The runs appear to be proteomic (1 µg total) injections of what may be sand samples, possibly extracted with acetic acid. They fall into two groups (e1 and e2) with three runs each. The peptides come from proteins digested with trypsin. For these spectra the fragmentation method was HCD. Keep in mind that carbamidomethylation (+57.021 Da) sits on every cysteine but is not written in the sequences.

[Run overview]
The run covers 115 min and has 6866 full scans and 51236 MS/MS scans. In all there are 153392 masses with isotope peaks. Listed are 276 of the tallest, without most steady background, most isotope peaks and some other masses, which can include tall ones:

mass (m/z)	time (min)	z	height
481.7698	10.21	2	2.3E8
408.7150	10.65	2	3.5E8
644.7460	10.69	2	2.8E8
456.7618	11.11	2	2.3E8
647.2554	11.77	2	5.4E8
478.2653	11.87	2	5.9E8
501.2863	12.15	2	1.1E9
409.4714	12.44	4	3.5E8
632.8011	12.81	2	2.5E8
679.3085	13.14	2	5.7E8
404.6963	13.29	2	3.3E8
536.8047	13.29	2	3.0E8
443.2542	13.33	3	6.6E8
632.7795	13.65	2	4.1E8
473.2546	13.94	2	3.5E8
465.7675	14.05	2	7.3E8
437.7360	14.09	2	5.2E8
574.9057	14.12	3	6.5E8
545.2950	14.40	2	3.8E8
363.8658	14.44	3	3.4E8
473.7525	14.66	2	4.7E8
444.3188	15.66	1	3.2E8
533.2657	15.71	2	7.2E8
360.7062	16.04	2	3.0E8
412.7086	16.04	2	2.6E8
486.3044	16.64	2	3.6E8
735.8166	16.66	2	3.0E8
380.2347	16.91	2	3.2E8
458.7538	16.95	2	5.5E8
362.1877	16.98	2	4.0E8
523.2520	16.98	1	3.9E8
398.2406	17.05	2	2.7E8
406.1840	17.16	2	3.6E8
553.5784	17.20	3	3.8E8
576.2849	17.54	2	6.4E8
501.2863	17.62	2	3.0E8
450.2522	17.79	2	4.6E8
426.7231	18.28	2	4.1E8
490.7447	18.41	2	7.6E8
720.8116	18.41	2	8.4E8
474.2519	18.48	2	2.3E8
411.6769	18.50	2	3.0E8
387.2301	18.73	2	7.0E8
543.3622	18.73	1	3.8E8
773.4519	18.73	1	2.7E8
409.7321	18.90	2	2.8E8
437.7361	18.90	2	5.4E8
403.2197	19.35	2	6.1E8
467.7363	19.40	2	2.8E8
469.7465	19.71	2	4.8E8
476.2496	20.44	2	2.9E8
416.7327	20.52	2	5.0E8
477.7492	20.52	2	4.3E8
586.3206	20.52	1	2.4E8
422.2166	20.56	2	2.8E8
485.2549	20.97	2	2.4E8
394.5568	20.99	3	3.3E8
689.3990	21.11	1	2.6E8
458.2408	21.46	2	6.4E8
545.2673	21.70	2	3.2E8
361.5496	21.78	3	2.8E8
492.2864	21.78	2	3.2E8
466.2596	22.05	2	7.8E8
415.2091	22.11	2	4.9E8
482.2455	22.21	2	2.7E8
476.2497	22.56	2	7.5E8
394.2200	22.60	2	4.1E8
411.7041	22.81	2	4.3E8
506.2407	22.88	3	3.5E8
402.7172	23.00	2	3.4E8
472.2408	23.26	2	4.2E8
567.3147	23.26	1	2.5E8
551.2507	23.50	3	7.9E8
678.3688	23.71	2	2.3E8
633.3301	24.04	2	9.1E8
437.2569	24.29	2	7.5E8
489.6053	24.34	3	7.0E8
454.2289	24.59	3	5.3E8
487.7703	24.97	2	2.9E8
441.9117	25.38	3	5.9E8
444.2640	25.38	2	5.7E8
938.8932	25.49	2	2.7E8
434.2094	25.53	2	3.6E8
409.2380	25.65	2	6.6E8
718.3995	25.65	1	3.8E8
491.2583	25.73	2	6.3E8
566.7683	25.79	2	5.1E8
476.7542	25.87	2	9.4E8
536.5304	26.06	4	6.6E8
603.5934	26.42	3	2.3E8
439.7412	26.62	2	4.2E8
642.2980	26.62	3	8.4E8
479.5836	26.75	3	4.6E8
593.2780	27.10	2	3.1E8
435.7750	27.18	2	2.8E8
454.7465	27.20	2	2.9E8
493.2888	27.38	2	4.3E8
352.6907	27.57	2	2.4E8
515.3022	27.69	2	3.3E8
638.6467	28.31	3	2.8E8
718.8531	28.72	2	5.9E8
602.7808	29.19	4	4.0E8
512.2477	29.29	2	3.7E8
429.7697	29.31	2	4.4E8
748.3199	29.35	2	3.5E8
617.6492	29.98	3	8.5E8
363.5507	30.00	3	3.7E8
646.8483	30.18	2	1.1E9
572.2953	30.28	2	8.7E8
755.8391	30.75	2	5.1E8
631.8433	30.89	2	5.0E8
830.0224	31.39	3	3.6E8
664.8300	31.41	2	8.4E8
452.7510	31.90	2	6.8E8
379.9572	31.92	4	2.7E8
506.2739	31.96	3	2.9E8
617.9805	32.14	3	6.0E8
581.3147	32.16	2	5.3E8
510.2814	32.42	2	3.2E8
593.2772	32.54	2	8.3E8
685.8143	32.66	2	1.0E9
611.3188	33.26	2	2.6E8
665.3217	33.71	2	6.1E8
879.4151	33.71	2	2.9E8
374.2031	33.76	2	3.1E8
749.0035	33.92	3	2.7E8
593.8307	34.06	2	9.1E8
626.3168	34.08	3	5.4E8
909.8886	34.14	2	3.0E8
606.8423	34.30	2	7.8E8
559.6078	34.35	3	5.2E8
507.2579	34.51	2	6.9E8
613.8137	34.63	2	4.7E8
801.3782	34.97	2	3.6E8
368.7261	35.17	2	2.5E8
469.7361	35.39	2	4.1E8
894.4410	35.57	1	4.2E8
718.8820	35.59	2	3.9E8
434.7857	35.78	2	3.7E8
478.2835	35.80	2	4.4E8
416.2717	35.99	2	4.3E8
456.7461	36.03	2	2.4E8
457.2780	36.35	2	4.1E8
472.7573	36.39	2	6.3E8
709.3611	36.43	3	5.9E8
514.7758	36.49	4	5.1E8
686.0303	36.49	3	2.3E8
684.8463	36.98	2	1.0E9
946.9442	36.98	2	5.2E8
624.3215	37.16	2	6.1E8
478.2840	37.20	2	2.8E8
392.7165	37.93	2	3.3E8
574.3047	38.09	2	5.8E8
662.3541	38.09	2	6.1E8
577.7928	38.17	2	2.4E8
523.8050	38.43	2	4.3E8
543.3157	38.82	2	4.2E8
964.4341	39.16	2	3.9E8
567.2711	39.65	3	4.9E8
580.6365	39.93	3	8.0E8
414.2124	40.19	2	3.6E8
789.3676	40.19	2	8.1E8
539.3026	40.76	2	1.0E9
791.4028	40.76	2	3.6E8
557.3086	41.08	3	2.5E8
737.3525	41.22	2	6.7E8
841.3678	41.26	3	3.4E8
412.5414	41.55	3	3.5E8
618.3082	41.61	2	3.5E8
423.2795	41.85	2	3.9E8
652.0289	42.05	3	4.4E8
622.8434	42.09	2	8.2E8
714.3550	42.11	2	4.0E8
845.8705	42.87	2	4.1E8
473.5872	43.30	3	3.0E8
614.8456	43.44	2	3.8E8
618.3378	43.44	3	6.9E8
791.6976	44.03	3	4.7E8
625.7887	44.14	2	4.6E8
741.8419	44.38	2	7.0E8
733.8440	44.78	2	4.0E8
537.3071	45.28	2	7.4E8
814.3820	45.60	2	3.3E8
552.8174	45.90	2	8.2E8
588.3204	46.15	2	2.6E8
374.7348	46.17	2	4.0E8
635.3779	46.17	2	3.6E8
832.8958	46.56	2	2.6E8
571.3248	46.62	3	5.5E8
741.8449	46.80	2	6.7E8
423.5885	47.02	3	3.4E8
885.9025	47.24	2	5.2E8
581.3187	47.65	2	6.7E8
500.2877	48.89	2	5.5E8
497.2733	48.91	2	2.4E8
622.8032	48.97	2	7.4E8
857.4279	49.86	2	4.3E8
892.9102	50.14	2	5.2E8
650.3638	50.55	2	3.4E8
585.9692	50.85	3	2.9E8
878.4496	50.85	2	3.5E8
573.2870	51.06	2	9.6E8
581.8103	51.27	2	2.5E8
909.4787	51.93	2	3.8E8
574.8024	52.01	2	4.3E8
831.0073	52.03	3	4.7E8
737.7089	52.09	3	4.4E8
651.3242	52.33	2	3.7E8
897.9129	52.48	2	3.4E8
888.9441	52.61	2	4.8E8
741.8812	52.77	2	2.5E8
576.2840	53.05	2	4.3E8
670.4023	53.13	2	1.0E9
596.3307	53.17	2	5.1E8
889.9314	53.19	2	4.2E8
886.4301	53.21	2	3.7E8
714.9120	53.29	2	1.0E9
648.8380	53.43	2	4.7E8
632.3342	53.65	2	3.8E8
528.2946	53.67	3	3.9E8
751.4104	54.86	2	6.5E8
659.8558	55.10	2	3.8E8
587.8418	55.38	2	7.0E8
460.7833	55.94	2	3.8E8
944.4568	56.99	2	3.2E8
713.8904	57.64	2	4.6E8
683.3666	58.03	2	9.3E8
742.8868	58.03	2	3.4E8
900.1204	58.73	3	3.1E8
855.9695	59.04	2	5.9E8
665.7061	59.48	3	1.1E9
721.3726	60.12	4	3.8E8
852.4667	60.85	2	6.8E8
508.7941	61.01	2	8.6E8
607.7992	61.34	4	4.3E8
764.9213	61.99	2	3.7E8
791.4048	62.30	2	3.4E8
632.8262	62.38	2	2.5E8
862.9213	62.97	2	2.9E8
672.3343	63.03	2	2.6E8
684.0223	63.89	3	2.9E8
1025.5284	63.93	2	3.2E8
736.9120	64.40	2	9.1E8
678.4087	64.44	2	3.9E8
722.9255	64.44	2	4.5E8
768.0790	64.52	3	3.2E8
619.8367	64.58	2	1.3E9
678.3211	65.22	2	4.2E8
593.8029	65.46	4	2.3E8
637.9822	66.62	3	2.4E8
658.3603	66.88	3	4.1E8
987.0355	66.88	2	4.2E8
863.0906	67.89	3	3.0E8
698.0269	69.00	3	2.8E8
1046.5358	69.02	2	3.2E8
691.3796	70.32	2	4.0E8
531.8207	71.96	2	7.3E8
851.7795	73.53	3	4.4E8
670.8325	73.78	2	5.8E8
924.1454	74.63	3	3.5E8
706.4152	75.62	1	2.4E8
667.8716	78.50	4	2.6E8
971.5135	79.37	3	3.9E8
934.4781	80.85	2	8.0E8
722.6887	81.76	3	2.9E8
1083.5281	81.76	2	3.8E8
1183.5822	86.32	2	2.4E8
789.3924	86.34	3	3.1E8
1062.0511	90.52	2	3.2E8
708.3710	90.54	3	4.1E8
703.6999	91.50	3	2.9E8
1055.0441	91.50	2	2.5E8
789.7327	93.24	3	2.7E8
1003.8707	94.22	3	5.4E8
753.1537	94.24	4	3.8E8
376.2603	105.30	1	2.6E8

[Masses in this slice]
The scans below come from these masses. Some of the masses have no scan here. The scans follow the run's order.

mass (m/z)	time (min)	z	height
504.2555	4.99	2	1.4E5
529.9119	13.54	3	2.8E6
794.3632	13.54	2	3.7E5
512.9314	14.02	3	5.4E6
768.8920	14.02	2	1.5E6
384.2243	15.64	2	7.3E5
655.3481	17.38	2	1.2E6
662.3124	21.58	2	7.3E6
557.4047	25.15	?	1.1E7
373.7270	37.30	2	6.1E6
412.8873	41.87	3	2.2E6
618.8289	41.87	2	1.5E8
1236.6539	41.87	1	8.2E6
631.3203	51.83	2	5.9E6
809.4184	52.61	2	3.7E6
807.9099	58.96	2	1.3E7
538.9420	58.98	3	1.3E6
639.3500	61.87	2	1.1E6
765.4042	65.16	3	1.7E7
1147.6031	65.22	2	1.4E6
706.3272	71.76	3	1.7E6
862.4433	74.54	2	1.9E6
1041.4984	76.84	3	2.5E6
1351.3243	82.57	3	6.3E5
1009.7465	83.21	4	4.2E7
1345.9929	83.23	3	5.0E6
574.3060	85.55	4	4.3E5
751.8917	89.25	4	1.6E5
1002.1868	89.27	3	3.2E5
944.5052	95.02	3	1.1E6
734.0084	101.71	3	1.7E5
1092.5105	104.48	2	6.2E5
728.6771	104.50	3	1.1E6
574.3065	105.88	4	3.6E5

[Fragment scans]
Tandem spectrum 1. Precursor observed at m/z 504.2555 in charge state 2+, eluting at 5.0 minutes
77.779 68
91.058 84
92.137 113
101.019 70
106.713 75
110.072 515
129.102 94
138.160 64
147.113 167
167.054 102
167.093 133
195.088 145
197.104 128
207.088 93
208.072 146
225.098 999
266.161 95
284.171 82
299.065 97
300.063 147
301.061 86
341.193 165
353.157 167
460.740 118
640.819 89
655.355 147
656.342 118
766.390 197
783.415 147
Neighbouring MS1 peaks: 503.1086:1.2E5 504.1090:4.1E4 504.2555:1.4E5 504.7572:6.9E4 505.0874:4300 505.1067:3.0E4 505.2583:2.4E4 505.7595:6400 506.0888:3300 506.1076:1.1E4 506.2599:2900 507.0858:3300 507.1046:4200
Potential peptides: {"SHQTNVGHK": "confident"}
Explained peaks: 147.113 y1, 284.171 y2, 341.193 y3, 655.355 y6, 783.415 y7, 460.740 y8++, 225.098 b2, 353.157 b3, 129.102 y1-H2O, 266.161 y2-H2O, 766.390 y7-NH3, 207.088 b2-H2O, 197.104 a2, 167.093 int. GH-CO, 195.088 int. GH, 110.072 imm. H

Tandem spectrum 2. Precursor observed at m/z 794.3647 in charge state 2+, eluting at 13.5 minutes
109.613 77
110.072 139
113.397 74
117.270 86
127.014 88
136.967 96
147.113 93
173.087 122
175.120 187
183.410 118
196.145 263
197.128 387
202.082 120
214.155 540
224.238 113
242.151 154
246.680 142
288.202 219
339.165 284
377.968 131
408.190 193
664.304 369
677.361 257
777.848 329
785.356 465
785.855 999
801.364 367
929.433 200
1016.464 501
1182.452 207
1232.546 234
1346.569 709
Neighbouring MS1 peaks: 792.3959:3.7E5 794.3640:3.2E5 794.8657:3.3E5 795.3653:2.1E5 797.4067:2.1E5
Potential peptides: {"QINSESGAHCELSR": "confident"}
Explained peaks: 175.120 y1, 664.304 y5, 801.364 y6, 929.433 y8, 1016.464 y9, 1232.546 y11, 1346.569 y12, 242.151 b2, 339.165 b3-NH3, 214.155 a2, 785.356 p-H2O++, 785.855 p-NH3++, 202.082 int. NS, 110.072 imm. H

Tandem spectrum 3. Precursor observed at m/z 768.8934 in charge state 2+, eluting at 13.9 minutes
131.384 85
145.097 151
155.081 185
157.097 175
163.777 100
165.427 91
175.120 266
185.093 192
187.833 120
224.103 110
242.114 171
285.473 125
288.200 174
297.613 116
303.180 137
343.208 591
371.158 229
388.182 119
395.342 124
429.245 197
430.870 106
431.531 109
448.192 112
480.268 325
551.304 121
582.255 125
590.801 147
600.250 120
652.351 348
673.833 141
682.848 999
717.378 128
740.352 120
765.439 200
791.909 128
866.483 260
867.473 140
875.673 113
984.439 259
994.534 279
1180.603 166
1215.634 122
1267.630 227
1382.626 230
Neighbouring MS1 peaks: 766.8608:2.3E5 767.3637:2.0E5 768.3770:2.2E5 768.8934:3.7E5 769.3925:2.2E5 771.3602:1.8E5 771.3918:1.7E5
Potential peptides: {"TAPSGEQTLTAHPAR": "confident"}
Explained peaks: 175.120 y1, 343.208 y3, 480.268 y4, 551.304 y5, 652.351 y6, 765.439 y7, 866.483 y8, 994.534 y9, 1180.603 y11, 590.801 y11++, 1267.630 y12, 682.848 y13++, 155.081 b2-H2O, 145.097 a2, 157.097 int. PS-CO, 185.093 int. PS, 224.103 int. PSG-H2O, 242.114 int. PSG, 371.158 int. PSGE

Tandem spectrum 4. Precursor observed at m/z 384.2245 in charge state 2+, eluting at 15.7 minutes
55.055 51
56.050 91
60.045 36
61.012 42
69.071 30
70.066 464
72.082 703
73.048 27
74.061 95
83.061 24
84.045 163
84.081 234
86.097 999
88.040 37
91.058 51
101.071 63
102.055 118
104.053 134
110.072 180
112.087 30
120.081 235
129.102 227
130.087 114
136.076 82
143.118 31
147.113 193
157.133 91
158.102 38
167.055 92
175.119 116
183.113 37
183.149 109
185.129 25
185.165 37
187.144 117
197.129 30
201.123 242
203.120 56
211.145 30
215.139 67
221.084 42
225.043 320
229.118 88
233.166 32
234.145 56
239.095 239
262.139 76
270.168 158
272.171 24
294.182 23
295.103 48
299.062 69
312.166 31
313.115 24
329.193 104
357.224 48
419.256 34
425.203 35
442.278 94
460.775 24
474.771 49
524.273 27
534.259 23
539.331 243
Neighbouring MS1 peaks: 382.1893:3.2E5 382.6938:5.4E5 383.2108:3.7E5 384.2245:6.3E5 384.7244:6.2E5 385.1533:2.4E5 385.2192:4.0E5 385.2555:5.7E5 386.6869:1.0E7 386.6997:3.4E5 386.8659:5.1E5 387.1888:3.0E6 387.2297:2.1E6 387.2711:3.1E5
Potential peptides: {"VEPLGPR": "probable"}
Explained peaks: 175.119 y1, 272.171 y2, 329.193 y3, 442.278 y4, 539.331 y5, 270.168 y5++, 229.118 b2, 312.166 y3-NH3, 201.123 a2, 183.149 int. PL-CO, 211.145 int. PL, 70.066 imm. P, 72.082 imm. V, 84.045 imm. E-H2O, 86.097 imm. L/I, 102.055 imm. E, 112.087 imm. R-NH3

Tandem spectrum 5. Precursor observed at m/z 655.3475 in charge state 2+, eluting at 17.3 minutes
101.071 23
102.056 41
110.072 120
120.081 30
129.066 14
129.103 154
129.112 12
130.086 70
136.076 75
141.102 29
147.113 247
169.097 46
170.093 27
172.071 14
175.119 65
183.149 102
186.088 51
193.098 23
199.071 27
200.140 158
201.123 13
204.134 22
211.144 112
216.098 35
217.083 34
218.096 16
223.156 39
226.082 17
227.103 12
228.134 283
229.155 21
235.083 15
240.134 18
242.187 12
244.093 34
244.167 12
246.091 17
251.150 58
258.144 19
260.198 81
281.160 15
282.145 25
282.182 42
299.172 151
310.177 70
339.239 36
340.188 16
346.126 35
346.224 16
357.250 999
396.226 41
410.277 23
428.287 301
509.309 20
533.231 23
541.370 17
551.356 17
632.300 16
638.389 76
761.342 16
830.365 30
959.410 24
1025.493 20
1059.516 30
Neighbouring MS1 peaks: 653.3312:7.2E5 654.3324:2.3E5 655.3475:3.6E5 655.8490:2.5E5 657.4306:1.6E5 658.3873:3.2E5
Potential peptides: {"HLLQSAQAAAGDK": "possible", "TNPEYIYAPLK as its M+1 isotope": "unlikely"}
Explained peaks, assuming the first: 147.113 y1, 251.150 b2, 129.103 y1-H2O, 130.086 y1-NH3, 346.224 b3-H2O, 223.156 a2, 101.071 imm. Q, 110.072 imm. H

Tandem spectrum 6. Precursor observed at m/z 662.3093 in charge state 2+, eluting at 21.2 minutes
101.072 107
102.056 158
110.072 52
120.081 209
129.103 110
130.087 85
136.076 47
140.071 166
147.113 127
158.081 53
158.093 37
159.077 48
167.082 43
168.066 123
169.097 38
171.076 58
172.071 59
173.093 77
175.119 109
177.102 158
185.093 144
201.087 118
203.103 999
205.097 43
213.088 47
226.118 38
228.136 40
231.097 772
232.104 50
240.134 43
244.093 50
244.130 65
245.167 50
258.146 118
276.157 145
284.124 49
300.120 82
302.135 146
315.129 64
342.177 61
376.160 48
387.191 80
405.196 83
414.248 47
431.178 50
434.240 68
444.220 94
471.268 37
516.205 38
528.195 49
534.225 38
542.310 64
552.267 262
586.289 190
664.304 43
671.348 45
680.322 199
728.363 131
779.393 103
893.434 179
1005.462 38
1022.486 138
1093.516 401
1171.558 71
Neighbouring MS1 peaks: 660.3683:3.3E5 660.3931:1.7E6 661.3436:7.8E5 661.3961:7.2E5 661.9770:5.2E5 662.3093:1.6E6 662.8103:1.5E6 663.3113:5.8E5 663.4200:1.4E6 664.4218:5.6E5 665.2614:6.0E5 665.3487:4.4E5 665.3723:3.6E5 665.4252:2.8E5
Potential peptides: {"TEAENVQFEEK": "confident"}
Explained peaks: 147.113 y1, 276.157 y2, 405.196 y3, 552.267 y4, 680.322 y5, 779.393 y6, 893.434 y7, 1022.486 y8, 1093.516 y9, 231.097 b2, 302.135 b3, 431.178 b4, 129.103 y1-H2O, 130.087 y1-NH3, 258.146 y2-H2O, 387.191 y3-H2O, 1005.462 y8-NH3, 213.088 b2-H2O, 284.124 b3-H2O, 528.195 b5-NH3, 203.103 a2, 173.093 int. EA-CO, 201.087 int. EA, 228.136 int. VQ, 244.093 int. EN, 315.129 int. AEN, 342.177 int. NVQ, 101.072 imm. Q, 102.056 imm. E, 120.081 imm. F

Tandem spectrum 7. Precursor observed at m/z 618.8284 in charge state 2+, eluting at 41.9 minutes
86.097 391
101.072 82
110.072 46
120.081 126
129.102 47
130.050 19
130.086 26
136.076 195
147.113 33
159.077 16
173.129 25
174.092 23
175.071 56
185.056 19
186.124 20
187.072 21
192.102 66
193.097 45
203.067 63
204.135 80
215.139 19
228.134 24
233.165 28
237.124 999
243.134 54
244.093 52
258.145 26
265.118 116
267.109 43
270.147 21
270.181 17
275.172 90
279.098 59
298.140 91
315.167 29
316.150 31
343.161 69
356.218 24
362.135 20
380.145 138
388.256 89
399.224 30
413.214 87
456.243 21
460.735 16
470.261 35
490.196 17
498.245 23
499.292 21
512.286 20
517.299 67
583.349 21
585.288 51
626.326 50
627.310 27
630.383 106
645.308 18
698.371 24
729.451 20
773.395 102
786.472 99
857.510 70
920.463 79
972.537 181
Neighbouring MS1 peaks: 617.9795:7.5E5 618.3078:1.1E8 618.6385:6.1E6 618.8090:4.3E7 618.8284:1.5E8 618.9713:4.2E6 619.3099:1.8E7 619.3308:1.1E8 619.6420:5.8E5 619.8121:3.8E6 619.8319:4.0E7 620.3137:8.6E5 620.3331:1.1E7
Potential peptides: {"TYDAGVIELAGK": "confident"}
Explained peaks: 147.113 y1, 204.135 y2, 275.172 y3, 388.256 y4, 517.299 y5, 630.383 y6, 729.451 y7, 786.472 y8, 857.510 y9, 972.537 y10, 265.118 b2, 380.145 b3, 129.102 y1-H2O, 130.086 y1-NH3, 186.124 y2-H2O, 258.145 y3-NH3, 499.292 y5-H2O, 362.135 b3-H2O, 490.196 b5-H2O, 237.124 a2, 159.077 int. DA-CO, 187.072 int. DA, 215.139 int. IE-CO, 228.134 int. AGV, 243.134 int. IE, 244.093 int. DAG, 270.181 int. GVI, 279.098 int. YD, 343.161 int. DAGV, 356.218 int. IEL, 399.224 int. GVIE, 86.097 imm. L/I, 136.076 imm. Y
Apparently also in the isolation window: DSLFFNVHEK, 2+, precursor 618.31. Ions: 203.067 b2, 316.150 b3, 413.214 y3, 512.286 y4, 626.326 y5, 773.395 y6, 920.463 y7

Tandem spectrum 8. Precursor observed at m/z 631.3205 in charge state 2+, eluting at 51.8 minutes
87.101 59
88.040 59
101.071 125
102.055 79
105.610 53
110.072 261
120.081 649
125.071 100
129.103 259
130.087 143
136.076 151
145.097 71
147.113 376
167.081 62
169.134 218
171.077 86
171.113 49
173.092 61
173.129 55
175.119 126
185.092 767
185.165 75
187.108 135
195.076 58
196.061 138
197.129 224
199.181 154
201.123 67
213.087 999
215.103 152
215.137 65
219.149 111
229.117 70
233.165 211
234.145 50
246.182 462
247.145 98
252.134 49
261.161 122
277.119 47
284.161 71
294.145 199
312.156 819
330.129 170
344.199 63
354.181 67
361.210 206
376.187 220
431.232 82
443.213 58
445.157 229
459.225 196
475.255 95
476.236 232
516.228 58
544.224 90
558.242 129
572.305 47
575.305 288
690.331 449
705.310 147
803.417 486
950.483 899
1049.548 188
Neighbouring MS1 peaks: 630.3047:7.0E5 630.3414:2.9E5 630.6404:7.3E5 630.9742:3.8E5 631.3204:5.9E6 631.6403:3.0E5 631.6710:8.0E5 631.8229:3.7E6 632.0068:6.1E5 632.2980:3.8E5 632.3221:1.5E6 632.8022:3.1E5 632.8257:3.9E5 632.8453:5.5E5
Potential peptides: {"DPVFIDVDDVK": "confident"}
Explained peaks: 147.113 y1, 246.182 y2, 361.210 y3, 476.236 y4, 575.305 y5, 690.331 y6, 803.417 y7, 950.483 y8, 1049.548 y9, 213.087 b2, 312.156 b3, 459.225 b4, 572.305 b5, 129.103 y1-H2O, 130.087 y1-NH3, 195.076 b2-H2O, 294.145 b3-H2O, 88.040 a1, 185.092 a2, 284.161 a3, 431.232 a4, 169.134 int. PV-CO, 187.108 int. DV-CO, 197.129 int. PV, 201.123 int. ID-CO, 215.103 int. DV, 219.149 int. VF-CO, 229.117 int. ID, 233.165 int. FI-CO, 247.145 int. VF, 261.161 int. FI, 330.129 int. DVD, 344.199 int. PVF, 376.187 int. FID, 443.213 int. IDVD, 445.157 int. DVDD, 475.255 int. VFID, 120.081 imm. F

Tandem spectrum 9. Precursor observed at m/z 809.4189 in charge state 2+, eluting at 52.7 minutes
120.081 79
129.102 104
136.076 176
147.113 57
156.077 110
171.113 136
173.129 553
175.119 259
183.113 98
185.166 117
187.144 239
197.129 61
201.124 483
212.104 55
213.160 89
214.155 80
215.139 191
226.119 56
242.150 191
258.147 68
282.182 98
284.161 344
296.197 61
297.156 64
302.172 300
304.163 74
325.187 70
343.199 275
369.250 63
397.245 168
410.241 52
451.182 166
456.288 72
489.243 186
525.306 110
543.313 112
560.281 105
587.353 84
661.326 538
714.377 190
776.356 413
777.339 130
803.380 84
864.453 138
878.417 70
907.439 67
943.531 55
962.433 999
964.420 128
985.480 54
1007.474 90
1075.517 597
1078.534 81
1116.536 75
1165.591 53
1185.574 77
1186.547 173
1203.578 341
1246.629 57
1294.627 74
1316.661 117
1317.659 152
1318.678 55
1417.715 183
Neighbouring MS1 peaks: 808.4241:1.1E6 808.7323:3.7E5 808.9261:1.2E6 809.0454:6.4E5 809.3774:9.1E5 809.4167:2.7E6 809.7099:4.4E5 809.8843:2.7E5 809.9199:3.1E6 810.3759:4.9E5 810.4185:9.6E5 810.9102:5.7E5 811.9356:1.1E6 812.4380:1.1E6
Potential peptides: {"TVTLQIWDTAGQER": "confident"}
Explained peaks: 175.119 y1, 304.163 y2, 489.243 y4, 560.281 y5, 661.326 y6, 776.356 y7, 962.433 y8, 1075.517 y9, 1203.578 y10, 1316.661 y11, 1417.715 y12, 201.124 b2, 302.172 b3, 543.313 b5, 1185.574 y10-H2O, 1186.547 y10-NH3, 183.113 b2-H2O, 284.161 b3-H2O, 397.245 b4-H2O, 525.306 b5-H2O, 173.129 a2, 187.144 int. TL-CO, 197.129 int. TL-H2O, 214.155 int. LQ-CO, 215.139 int. TL, 242.150 int. LQ, 325.187 int. TLQ-H2O, 343.199 int. TLQ, 1317.659 y11 13C

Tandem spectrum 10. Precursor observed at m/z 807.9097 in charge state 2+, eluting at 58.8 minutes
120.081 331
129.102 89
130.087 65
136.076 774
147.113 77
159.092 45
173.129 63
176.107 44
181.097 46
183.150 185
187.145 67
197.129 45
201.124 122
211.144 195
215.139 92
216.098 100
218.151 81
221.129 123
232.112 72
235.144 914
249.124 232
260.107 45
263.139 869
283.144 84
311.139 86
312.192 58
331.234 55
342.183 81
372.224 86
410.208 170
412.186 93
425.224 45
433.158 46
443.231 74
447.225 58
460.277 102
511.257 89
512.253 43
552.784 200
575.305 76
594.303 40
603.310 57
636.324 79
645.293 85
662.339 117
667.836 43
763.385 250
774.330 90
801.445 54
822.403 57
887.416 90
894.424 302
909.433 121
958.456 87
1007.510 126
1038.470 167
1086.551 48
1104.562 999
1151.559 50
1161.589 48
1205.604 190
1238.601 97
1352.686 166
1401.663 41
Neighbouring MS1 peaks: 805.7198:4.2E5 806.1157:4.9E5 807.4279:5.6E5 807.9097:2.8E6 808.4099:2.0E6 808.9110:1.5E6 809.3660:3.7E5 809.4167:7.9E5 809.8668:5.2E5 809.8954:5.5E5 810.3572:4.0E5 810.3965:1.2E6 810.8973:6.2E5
Potential peptides: {"VYFTPLMTSDELAK": "confident"}
Explained peaks: 147.113 y1, 218.151 y2, 331.234 y3, 460.277 y4, 575.305 y5, 662.339 y6, 763.385 y7, 894.424 y8, 1007.510 y9, 1104.562 y10, 552.784 y10++, 1205.604 y11, 603.310 y11++, 1352.686 y12, 263.139 b2, 410.208 b3, 511.257 b4, 129.102 y1-H2O, 130.087 y1-NH3, 201.124 y2-NH3, 1086.551 y10-H2O, 594.303 y11-H2O++, 667.836 y12-H2O++, 235.144 a2, 183.150 int. PL-CO, 211.144 int. PL, 221.129 int. FT-CO, 249.124 int. FT, 283.144 int. YF-CO, 311.139 int. YF, 312.192 int. TPL, 342.183 int. PLM, 412.186 int. YFT, 433.158 int. TSDE, 443.231 int. TPLM, 645.293 int. PLMTSD, 120.081 imm. F, 136.076 imm. Y

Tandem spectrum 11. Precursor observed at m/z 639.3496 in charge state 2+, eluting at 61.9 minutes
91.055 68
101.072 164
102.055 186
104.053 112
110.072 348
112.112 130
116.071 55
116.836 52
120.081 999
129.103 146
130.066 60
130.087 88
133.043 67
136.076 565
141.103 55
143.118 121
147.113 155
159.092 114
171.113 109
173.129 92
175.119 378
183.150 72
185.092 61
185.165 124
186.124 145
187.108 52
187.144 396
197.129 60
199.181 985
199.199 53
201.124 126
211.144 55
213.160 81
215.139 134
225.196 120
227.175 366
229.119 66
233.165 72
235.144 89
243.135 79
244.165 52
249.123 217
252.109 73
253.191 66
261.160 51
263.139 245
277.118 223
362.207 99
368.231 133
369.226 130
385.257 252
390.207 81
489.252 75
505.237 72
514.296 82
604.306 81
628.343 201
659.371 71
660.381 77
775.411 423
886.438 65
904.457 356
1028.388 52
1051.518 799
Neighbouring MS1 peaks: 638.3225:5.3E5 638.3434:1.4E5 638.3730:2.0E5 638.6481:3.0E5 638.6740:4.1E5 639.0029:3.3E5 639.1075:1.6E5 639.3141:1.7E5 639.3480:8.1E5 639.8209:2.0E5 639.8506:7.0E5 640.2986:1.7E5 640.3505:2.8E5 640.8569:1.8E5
Potential peptides: {"LIFEFNEPLR": "confident"}
Explained peaks: 175.119 y1, 385.257 y3, 514.296 y4, 628.343 y5, 775.411 y6, 904.457 y7, 1051.518 y8, 227.175 b2, 368.231 y3-NH3, 886.438 y7-H2O, 199.181 a2, 183.150 int. PL-CO, 211.144 int. PL, 233.165 int. IF-CO, 249.123 int. FE-CO, 261.160 int. IF, 277.118 int. FE, 102.055 imm. E, 120.081 imm. F

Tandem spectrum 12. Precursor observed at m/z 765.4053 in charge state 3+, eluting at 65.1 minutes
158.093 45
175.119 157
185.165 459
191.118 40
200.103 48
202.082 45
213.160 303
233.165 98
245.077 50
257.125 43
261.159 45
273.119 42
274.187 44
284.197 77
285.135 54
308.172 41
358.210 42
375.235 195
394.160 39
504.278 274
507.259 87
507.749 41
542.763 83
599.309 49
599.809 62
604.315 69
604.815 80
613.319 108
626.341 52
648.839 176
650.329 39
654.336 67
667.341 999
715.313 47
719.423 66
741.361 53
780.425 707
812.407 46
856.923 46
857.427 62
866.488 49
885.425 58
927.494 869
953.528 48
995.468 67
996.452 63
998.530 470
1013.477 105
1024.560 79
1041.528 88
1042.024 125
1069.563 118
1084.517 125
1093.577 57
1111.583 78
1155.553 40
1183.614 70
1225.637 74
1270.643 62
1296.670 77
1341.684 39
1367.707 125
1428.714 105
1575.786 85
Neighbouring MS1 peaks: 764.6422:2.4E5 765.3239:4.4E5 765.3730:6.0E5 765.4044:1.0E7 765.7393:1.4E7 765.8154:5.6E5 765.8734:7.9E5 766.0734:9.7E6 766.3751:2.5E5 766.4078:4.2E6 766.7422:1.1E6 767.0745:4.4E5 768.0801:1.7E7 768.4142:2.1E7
Potential peptides: {"VLAQGIHFSASNAAFLYETVR": "confident"}
Explained peaks: 175.119 y1, 274.187 y2, 375.235 y3, 504.278 y4, 667.341 y5, 780.425 y6, 927.494 y7, 998.530 y8, 1069.563 y9, 1183.614 y10, 1270.643 y11, 1341.684 y12, 1428.714 y13, 1575.786 y14, 856.923 y15++, 1041.528 y19++, 213.160 b2, 284.197 b3, 719.423 b7, 866.488 b8, 953.528 b9, 1024.560 b10, 1111.583 b11, 1225.637 b12, 613.319 b12++, 1296.670 b13, 648.839 b13++, 1367.707 b14, 158.093 y1-NH3, 358.210 y3-NH3, 1093.577 b11-H2O, 604.315 b12-H2O++, 185.165 a2, 200.103 int. AQ, 202.082 int. SN, 233.165 int. FL-CO, 257.125 int. AQG, 261.159 int. FL, 273.119 int. ASN, 285.135 int. HF, 308.172 int. GIH, 394.160 int. YET, 604.815 b12-H2O++ 13C, 857.427 y15++ 13C, 1042.024 y19++ 13C

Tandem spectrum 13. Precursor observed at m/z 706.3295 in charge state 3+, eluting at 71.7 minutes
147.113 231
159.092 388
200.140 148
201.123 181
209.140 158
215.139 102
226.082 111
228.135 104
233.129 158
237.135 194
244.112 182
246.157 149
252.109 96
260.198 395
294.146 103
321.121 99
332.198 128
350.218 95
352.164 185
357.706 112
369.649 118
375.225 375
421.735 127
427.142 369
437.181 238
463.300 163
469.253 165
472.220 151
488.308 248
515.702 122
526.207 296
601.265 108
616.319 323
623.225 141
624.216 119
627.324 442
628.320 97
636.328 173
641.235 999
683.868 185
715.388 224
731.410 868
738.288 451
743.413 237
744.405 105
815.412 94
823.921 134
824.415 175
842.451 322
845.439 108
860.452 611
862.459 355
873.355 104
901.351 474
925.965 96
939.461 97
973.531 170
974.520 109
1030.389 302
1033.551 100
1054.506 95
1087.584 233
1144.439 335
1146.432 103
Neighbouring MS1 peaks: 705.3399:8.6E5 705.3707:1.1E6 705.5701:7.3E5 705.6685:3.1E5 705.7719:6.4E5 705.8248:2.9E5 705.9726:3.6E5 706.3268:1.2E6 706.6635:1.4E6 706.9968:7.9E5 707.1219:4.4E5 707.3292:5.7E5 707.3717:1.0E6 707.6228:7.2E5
Potential peptides: {"CEHVDPYENLEGWLDLK": "confident"}
Explained peaks: 147.113 y1, 260.198 y2, 375.225 y3, 488.308 y4, 731.410 y6, 860.452 y7, 973.531 y8, 1087.584 y9, 427.142 b3, 526.207 b4, 641.235 b5, 321.121 b5++, 738.288 b6, 369.649 b6++, 901.351 b7, 1030.389 b8, 515.702 b8++, 1144.439 b9, 842.451 y7-H2O, 623.225 b5-H2O, 873.355 a7, 200.140 int. NL-CO, 209.140 int. HV-CO, 228.135 int. NL, 237.135 int. HV, 352.164 int. HVD, 472.220 int. GWLD, 159.092 imm. W

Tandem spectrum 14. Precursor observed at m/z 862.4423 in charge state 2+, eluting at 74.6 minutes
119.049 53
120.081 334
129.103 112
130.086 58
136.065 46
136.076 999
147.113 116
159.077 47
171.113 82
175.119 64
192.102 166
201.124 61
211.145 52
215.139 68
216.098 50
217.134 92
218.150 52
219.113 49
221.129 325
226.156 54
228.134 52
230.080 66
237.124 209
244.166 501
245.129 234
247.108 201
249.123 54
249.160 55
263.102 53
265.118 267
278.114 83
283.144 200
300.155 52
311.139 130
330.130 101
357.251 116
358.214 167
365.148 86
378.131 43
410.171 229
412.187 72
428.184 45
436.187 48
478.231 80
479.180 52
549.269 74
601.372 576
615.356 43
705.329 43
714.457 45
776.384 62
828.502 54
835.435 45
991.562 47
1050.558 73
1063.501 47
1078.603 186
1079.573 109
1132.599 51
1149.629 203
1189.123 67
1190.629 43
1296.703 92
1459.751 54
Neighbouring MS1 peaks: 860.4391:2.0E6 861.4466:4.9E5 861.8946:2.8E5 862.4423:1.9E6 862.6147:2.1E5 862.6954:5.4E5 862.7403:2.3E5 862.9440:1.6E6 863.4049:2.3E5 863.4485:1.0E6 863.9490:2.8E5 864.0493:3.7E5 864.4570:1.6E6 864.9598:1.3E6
Potential peptides: {"YTYFASYNIPFLPK": "confident"}
Explained peaks: 147.113 y1, 244.166 y2, 357.251 y3, 601.372 y5, 714.457 y6, 828.502 y7, 991.562 y8, 1078.603 y9, 1149.629 y10, 1296.703 y11, 1459.751 y12, 265.118 b2, 428.184 b3, 129.103 y1-H2O, 130.086 y1-NH3, 226.156 y2-H2O, 1132.599 y10-NH3, 247.108 b2-H2O, 410.171 b3-H2O, 237.124 a2, 159.077 int. AS, 211.145 int. IP, 217.134 int. PF-CO, 219.113 int. FA, 228.134 int. NI, 245.129 int. PF, 278.114 int. YN, 283.144 int. YF-CO, 311.139 int. YF, 358.214 int. IPF, 365.148 int. SYN, 412.187 int. TYF, 436.187 int. ASYN, 478.231 int. SYNI, 120.081 imm. F, 136.076 imm. Y

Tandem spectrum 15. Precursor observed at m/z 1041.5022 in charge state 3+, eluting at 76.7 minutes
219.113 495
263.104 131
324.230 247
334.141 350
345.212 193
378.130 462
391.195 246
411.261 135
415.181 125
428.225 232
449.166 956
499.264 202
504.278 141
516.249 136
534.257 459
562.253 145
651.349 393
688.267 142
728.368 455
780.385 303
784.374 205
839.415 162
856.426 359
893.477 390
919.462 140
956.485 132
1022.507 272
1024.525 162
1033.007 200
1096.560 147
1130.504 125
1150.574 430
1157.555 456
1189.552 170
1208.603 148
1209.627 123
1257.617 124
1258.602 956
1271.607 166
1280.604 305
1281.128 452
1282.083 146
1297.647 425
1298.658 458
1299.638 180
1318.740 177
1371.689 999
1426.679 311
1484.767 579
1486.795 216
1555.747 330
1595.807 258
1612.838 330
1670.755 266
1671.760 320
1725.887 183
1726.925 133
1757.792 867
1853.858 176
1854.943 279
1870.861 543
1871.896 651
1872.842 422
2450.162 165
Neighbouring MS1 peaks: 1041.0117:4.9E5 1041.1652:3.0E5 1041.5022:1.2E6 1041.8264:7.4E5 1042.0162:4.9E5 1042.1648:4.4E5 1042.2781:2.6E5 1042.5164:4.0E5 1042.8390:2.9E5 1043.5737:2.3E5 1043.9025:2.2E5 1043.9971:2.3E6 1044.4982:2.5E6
Potential peptides: no peptide assigned

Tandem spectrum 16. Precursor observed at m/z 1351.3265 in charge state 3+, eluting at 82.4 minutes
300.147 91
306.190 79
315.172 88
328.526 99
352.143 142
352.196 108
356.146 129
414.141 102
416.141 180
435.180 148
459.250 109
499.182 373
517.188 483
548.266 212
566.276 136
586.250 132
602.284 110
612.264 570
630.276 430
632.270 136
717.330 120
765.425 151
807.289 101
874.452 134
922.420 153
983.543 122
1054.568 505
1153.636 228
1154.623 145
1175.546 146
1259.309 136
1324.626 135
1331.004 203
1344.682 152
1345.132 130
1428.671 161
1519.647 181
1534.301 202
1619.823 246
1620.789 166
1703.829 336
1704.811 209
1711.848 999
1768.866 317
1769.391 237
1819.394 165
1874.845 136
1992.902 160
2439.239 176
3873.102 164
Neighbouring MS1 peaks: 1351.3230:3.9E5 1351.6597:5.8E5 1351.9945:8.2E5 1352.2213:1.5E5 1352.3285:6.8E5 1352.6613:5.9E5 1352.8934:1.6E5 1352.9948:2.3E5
Potential peptides: {"M(+15.99)MHTIPEEPVLAHIVSQMENESNQHVAAFTYNVLR": "possible", "MM(+15.99)HTIPEEPVLAHIVSQMENESNQHVAAFTYNVLR": "unlikely"}
Explained peaks, assuming the first: 765.425 y6, 983.543 y8, 1054.568 y9, 1153.636 y10, 1619.823 y14, 1711.848 y30++, 416.141 b3, 517.188 b4, 630.276 b5, 352.143 b3-CH4SO, 499.182 b4-H2O, 566.276 b5-CH4SO, 612.264 b5-H2O, 352.196 int. HTI, 356.146 int. PEE

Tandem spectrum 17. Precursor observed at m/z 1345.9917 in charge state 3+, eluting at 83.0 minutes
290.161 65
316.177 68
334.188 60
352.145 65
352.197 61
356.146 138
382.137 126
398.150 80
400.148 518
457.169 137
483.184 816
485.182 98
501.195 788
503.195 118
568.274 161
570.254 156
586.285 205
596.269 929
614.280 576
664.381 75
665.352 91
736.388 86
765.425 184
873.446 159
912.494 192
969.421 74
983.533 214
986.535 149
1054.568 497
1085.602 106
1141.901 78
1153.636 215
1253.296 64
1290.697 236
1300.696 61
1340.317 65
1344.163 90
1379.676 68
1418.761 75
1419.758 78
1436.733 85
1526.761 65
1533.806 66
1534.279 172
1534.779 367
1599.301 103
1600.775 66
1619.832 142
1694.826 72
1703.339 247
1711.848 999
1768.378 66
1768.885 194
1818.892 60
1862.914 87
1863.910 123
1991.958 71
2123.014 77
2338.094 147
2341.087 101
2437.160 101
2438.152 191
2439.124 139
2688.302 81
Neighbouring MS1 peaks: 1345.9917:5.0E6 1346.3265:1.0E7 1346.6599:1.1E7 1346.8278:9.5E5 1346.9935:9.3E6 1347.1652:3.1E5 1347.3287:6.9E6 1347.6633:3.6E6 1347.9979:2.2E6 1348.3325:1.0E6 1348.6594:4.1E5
Potential peptides: {"MMHTIPEEPVLAHIVSQMENESNQHVAAFTYNVLR": "confident"}
Explained peaks: 664.381 y5, 765.425 y6, 912.494 y7, 983.533 y8, 1054.568 y9, 1153.636 y10, 1290.697 y11, 1418.761 y12, 1619.832 y14, 1862.914 y16, 1991.958 y17, 2123.014 y18, 2338.094 y20, 2437.160 y21, 1344.163 y23++, 1379.676 y24++, 1534.279 y27++, 1711.848 y30++, 1768.378 y31++, 400.148 b3, 501.195 b4, 614.280 b5, 969.421 b8, 1703.339 y30-NH3++, 382.137 b3-H2O, 483.184 b4-H2O, 596.269 b5-H2O, 586.285 a5, 1340.317 p-NH3+++, 334.188 int. HTI-H2O, 352.197 int. HTI, 356.146 int. PEE, 503.195 int. QMEN, 665.352 int. PEEPVL, 1419.758 y12 13C, 1534.779 y27++ 13C, 1768.885 y31++ 13C, 1863.910 y16 13C, 2438.152 y21 13C

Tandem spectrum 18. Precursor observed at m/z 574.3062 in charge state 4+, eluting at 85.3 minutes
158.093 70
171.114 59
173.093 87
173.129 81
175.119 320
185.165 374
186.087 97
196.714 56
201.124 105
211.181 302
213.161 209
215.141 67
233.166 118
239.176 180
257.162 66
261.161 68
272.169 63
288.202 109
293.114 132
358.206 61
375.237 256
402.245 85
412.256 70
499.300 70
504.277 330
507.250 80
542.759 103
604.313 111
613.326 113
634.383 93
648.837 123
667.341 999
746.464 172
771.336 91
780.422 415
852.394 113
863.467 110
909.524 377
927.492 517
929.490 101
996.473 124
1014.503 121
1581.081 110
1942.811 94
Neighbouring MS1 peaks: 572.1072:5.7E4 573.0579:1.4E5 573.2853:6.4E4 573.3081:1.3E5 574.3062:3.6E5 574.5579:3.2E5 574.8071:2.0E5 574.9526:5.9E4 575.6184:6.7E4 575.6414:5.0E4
The same neutral mass as scan 12, at another charge, but 20 min later. Recurring here: that scan's b12++, b13++, y1, y3, y4, y5, y6 and y7.
Potential peptides: {"VLAQGIHFSASNAAFLYETVR": "confident"}
Explained peaks: 175.119 y1, 375.237 y3, 504.277 y4, 667.341 y5, 780.422 y6, 927.492 y7, 213.161 b2, 412.256 b4, 613.326 b12++, 648.837 b13++, 158.093 y1-NH3, 257.162 y2-NH3, 358.206 y3-NH3, 604.313 b12-H2O++, 185.165 a2, 171.114 int. GI, 173.129 int. TV-CO, 186.087 int. QG, 201.124 int. TV, 233.166 int. FL-CO, 261.161 int. FL, 293.114 int. YE

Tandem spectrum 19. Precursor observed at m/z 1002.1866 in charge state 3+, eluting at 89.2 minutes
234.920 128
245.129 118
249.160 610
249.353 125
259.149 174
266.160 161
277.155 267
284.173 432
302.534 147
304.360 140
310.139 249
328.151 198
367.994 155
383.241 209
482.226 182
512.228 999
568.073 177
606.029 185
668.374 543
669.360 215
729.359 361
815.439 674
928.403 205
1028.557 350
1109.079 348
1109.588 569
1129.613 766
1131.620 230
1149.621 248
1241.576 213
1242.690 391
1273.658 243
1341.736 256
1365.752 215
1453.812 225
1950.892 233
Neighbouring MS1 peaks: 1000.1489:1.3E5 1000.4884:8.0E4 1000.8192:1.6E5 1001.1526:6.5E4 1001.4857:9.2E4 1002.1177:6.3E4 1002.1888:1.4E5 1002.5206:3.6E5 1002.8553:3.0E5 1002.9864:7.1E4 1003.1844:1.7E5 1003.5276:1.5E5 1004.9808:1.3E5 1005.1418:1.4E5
Potential peptides: {"IYPSPTEPGTFGSVTEVLTNVFGVEVHK": "probable"}
Explained peaks: 284.173 y2, 383.241 y3, 668.374 y6, 815.439 y7, 1028.557 y9, 1129.613 y10, 1242.690 y11, 1109.079 y21++, 277.155 b2, 266.160 y2-H2O, 259.149 b2-H2O, 249.160 a2, 310.139 int. PTE-H2O, 328.151 int. PTE, 482.226 int. PTEPG, 1109.588 y21++ 13C

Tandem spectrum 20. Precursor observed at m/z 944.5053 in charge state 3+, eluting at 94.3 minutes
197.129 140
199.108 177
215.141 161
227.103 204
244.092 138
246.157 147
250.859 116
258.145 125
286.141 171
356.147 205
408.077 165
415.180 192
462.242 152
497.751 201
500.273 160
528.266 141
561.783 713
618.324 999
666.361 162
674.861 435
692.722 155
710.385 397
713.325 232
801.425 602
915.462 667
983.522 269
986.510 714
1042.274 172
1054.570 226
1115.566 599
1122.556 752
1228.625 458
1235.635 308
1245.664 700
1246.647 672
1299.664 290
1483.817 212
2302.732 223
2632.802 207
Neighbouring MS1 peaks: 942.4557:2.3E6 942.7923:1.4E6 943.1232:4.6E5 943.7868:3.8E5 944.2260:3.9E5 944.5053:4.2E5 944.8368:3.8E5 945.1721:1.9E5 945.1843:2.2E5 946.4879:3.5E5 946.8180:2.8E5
Potential peptides: {"HTGTSASAPLAAGIIALALEANPELTWR": "probable"}
Explained peaks: 462.242 y3, 801.425 y6, 915.462 y7, 986.510 y8, 1115.566 y9, 1228.625 y10, 1299.664 y11, 1483.817 y13, 713.325 b8, 497.751 b11++, 1122.556 b13, 561.783 b13++, 1235.635 b14, 618.324 b14++, 674.861 b15++, 710.385 b16++, 197.129 int. LT-H2O, 199.108 int. PE-CO, 215.141 int. LT, 227.103 int. PE

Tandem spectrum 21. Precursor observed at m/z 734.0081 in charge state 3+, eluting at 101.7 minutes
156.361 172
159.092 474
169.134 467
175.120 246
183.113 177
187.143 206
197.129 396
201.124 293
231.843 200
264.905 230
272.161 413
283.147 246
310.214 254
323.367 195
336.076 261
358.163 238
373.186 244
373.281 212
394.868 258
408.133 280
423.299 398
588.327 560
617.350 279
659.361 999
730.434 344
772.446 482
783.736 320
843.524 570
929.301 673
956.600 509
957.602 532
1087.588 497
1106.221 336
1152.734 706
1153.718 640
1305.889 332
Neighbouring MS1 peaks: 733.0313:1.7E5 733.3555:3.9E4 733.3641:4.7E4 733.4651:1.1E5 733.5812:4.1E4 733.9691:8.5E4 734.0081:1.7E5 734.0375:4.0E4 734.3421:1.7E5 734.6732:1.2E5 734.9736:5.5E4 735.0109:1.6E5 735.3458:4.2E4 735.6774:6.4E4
Potential peptides: {"MM(+15.99)EDYENLASDLLAWINR": "possible", "M(+15.99)MEDYENLASDLLAWINR": "unlikely"}
Explained peaks, assuming the first: 175.120 y1, 588.327 y4, 659.361 y5, 772.446 y6, 1087.588 y9, 929.301 b7, 272.161 int. LAS, 159.092 imm. W

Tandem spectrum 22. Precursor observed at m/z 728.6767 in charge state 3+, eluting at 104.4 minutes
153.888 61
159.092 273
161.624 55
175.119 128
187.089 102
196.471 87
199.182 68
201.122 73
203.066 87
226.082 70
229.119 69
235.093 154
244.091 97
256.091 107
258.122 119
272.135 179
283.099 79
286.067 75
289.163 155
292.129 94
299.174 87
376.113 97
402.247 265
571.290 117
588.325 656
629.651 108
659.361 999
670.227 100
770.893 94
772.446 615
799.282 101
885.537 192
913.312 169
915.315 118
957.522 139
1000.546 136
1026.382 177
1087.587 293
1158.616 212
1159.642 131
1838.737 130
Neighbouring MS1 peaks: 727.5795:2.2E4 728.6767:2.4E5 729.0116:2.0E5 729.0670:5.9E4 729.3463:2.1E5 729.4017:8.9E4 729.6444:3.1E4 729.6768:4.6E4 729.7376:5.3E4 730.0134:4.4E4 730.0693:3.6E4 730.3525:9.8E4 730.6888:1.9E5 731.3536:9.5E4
Potential peptides: {"MMEDYENLASDLLAWINR": "confident"}
Explained peaks: 175.119 y1, 289.163 y2, 402.247 y3, 588.325 y4, 659.361 y5, 772.446 y6, 885.537 y7, 1000.546 y8, 1087.587 y9, 1158.616 y10, 670.227 b5, 913.312 b7, 1026.382 b8, 272.135 y2-NH3, 571.290 y4-NH3, 235.093 a2, 201.122 int. DL-CO, 203.066 int. SD, 226.082 int. EN-H2O, 229.119 int. DL, 244.091 int. EN, 258.122 int. AW, 299.174 int. NLA, 159.092 imm. W

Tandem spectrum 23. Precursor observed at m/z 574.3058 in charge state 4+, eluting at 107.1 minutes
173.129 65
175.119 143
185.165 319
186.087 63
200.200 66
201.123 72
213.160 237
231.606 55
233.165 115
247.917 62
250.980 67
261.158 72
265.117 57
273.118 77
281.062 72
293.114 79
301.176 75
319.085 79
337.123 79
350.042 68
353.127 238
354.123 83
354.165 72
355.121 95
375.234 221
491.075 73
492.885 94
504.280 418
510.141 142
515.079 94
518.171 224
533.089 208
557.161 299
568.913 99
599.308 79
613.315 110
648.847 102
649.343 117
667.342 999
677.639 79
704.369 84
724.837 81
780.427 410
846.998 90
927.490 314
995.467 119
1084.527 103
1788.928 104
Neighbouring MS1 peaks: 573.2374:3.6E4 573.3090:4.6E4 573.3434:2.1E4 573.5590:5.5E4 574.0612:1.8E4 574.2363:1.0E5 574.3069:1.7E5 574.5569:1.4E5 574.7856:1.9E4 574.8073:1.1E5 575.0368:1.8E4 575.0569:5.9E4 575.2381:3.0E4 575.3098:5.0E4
Same neutral mass as scan 12, at another charge, but 42 min later. The peaks in common include that scan's b12++, b13++, y1, y3, y4, y5, y6 and y7.
Potential peptides: {"VLAQGIHFSASNAAFLYETVR": "probable"}
Explained peaks: 175.119 y1, 375.234 y3, 504.280 y4, 667.342 y5, 780.427 y6, 927.490 y7, 213.160 b2, 613.315 b12++, 648.847 b13++, 649.343 y5-H2O, 185.165 a2, 173.129 int. TV-CO, 186.087 int. QG, 201.123 int. TV, 233.165 int. FL-CO, 261.158 int. FL, 265.117 int. YE-CO, 273.118 int. ASN, 293.114 int. YE

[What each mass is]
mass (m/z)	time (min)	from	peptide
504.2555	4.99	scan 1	SHQTNVGHK
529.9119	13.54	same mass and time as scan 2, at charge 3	QINSESGAHCELSR
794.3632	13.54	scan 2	QINSESGAHCELSR
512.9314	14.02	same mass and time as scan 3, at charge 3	TAPSGEQTLTAHPAR
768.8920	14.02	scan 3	TAPSGEQTLTAHPAR
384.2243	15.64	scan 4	VEPLGPR
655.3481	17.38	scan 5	HLLQSAQAAAGDK (uncertain)
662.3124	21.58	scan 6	TEAENVQFEEK
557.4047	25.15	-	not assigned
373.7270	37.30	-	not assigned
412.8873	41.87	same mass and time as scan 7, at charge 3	TYDAGVIELAGK
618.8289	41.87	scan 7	TYDAGVIELAGK
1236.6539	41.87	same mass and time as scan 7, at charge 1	TYDAGVIELAGK
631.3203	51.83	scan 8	DPVFIDVDDVK
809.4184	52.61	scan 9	TVTLQIWDTAGQER
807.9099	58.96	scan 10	VYFTPLMTSDELAK
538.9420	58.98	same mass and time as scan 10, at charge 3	VYFTPLMTSDELAK
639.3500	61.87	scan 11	LIFEFNEPLR
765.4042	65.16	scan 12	VLAQGIHFSASNAAFLYETVR
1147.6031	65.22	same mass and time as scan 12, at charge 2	VLAQGIHFSASNAAFLYETVR
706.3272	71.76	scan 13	CEHVDPYENLEGWLDLK
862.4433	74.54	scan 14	YTYFASYNIPFLPK
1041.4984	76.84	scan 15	not assigned
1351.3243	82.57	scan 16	M(+15.99)MHTIPEEPVLAHIVSQMENESNQHVAAFTYNVLR (site uncertain)
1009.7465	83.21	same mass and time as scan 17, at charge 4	MMHTIPEEPVLAHIVSQMENESNQHVAAFTYNVLR
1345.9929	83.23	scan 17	MMHTIPEEPVLAHIVSQMENESNQHVAAFTYNVLR
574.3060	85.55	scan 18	VLAQGIHFSASNAAFLYETVR
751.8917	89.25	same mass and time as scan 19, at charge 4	IYPSPTEPGTFGSVTEVLTNVFGVEVHK
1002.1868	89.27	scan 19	IYPSPTEPGTFGSVTEVLTNVFGVEVHK
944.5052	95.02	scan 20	HTGTSASAPLAAGIIALALEANPELTWR
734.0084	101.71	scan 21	MM(+15.99)EDYENLASDLLAWINR (site uncertain)
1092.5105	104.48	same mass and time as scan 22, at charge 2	MMEDYENLASDLLAWINR
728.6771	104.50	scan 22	MMEDYENLASDLLAWINR
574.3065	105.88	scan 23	VLAQGIHFSASNAAFLYETVR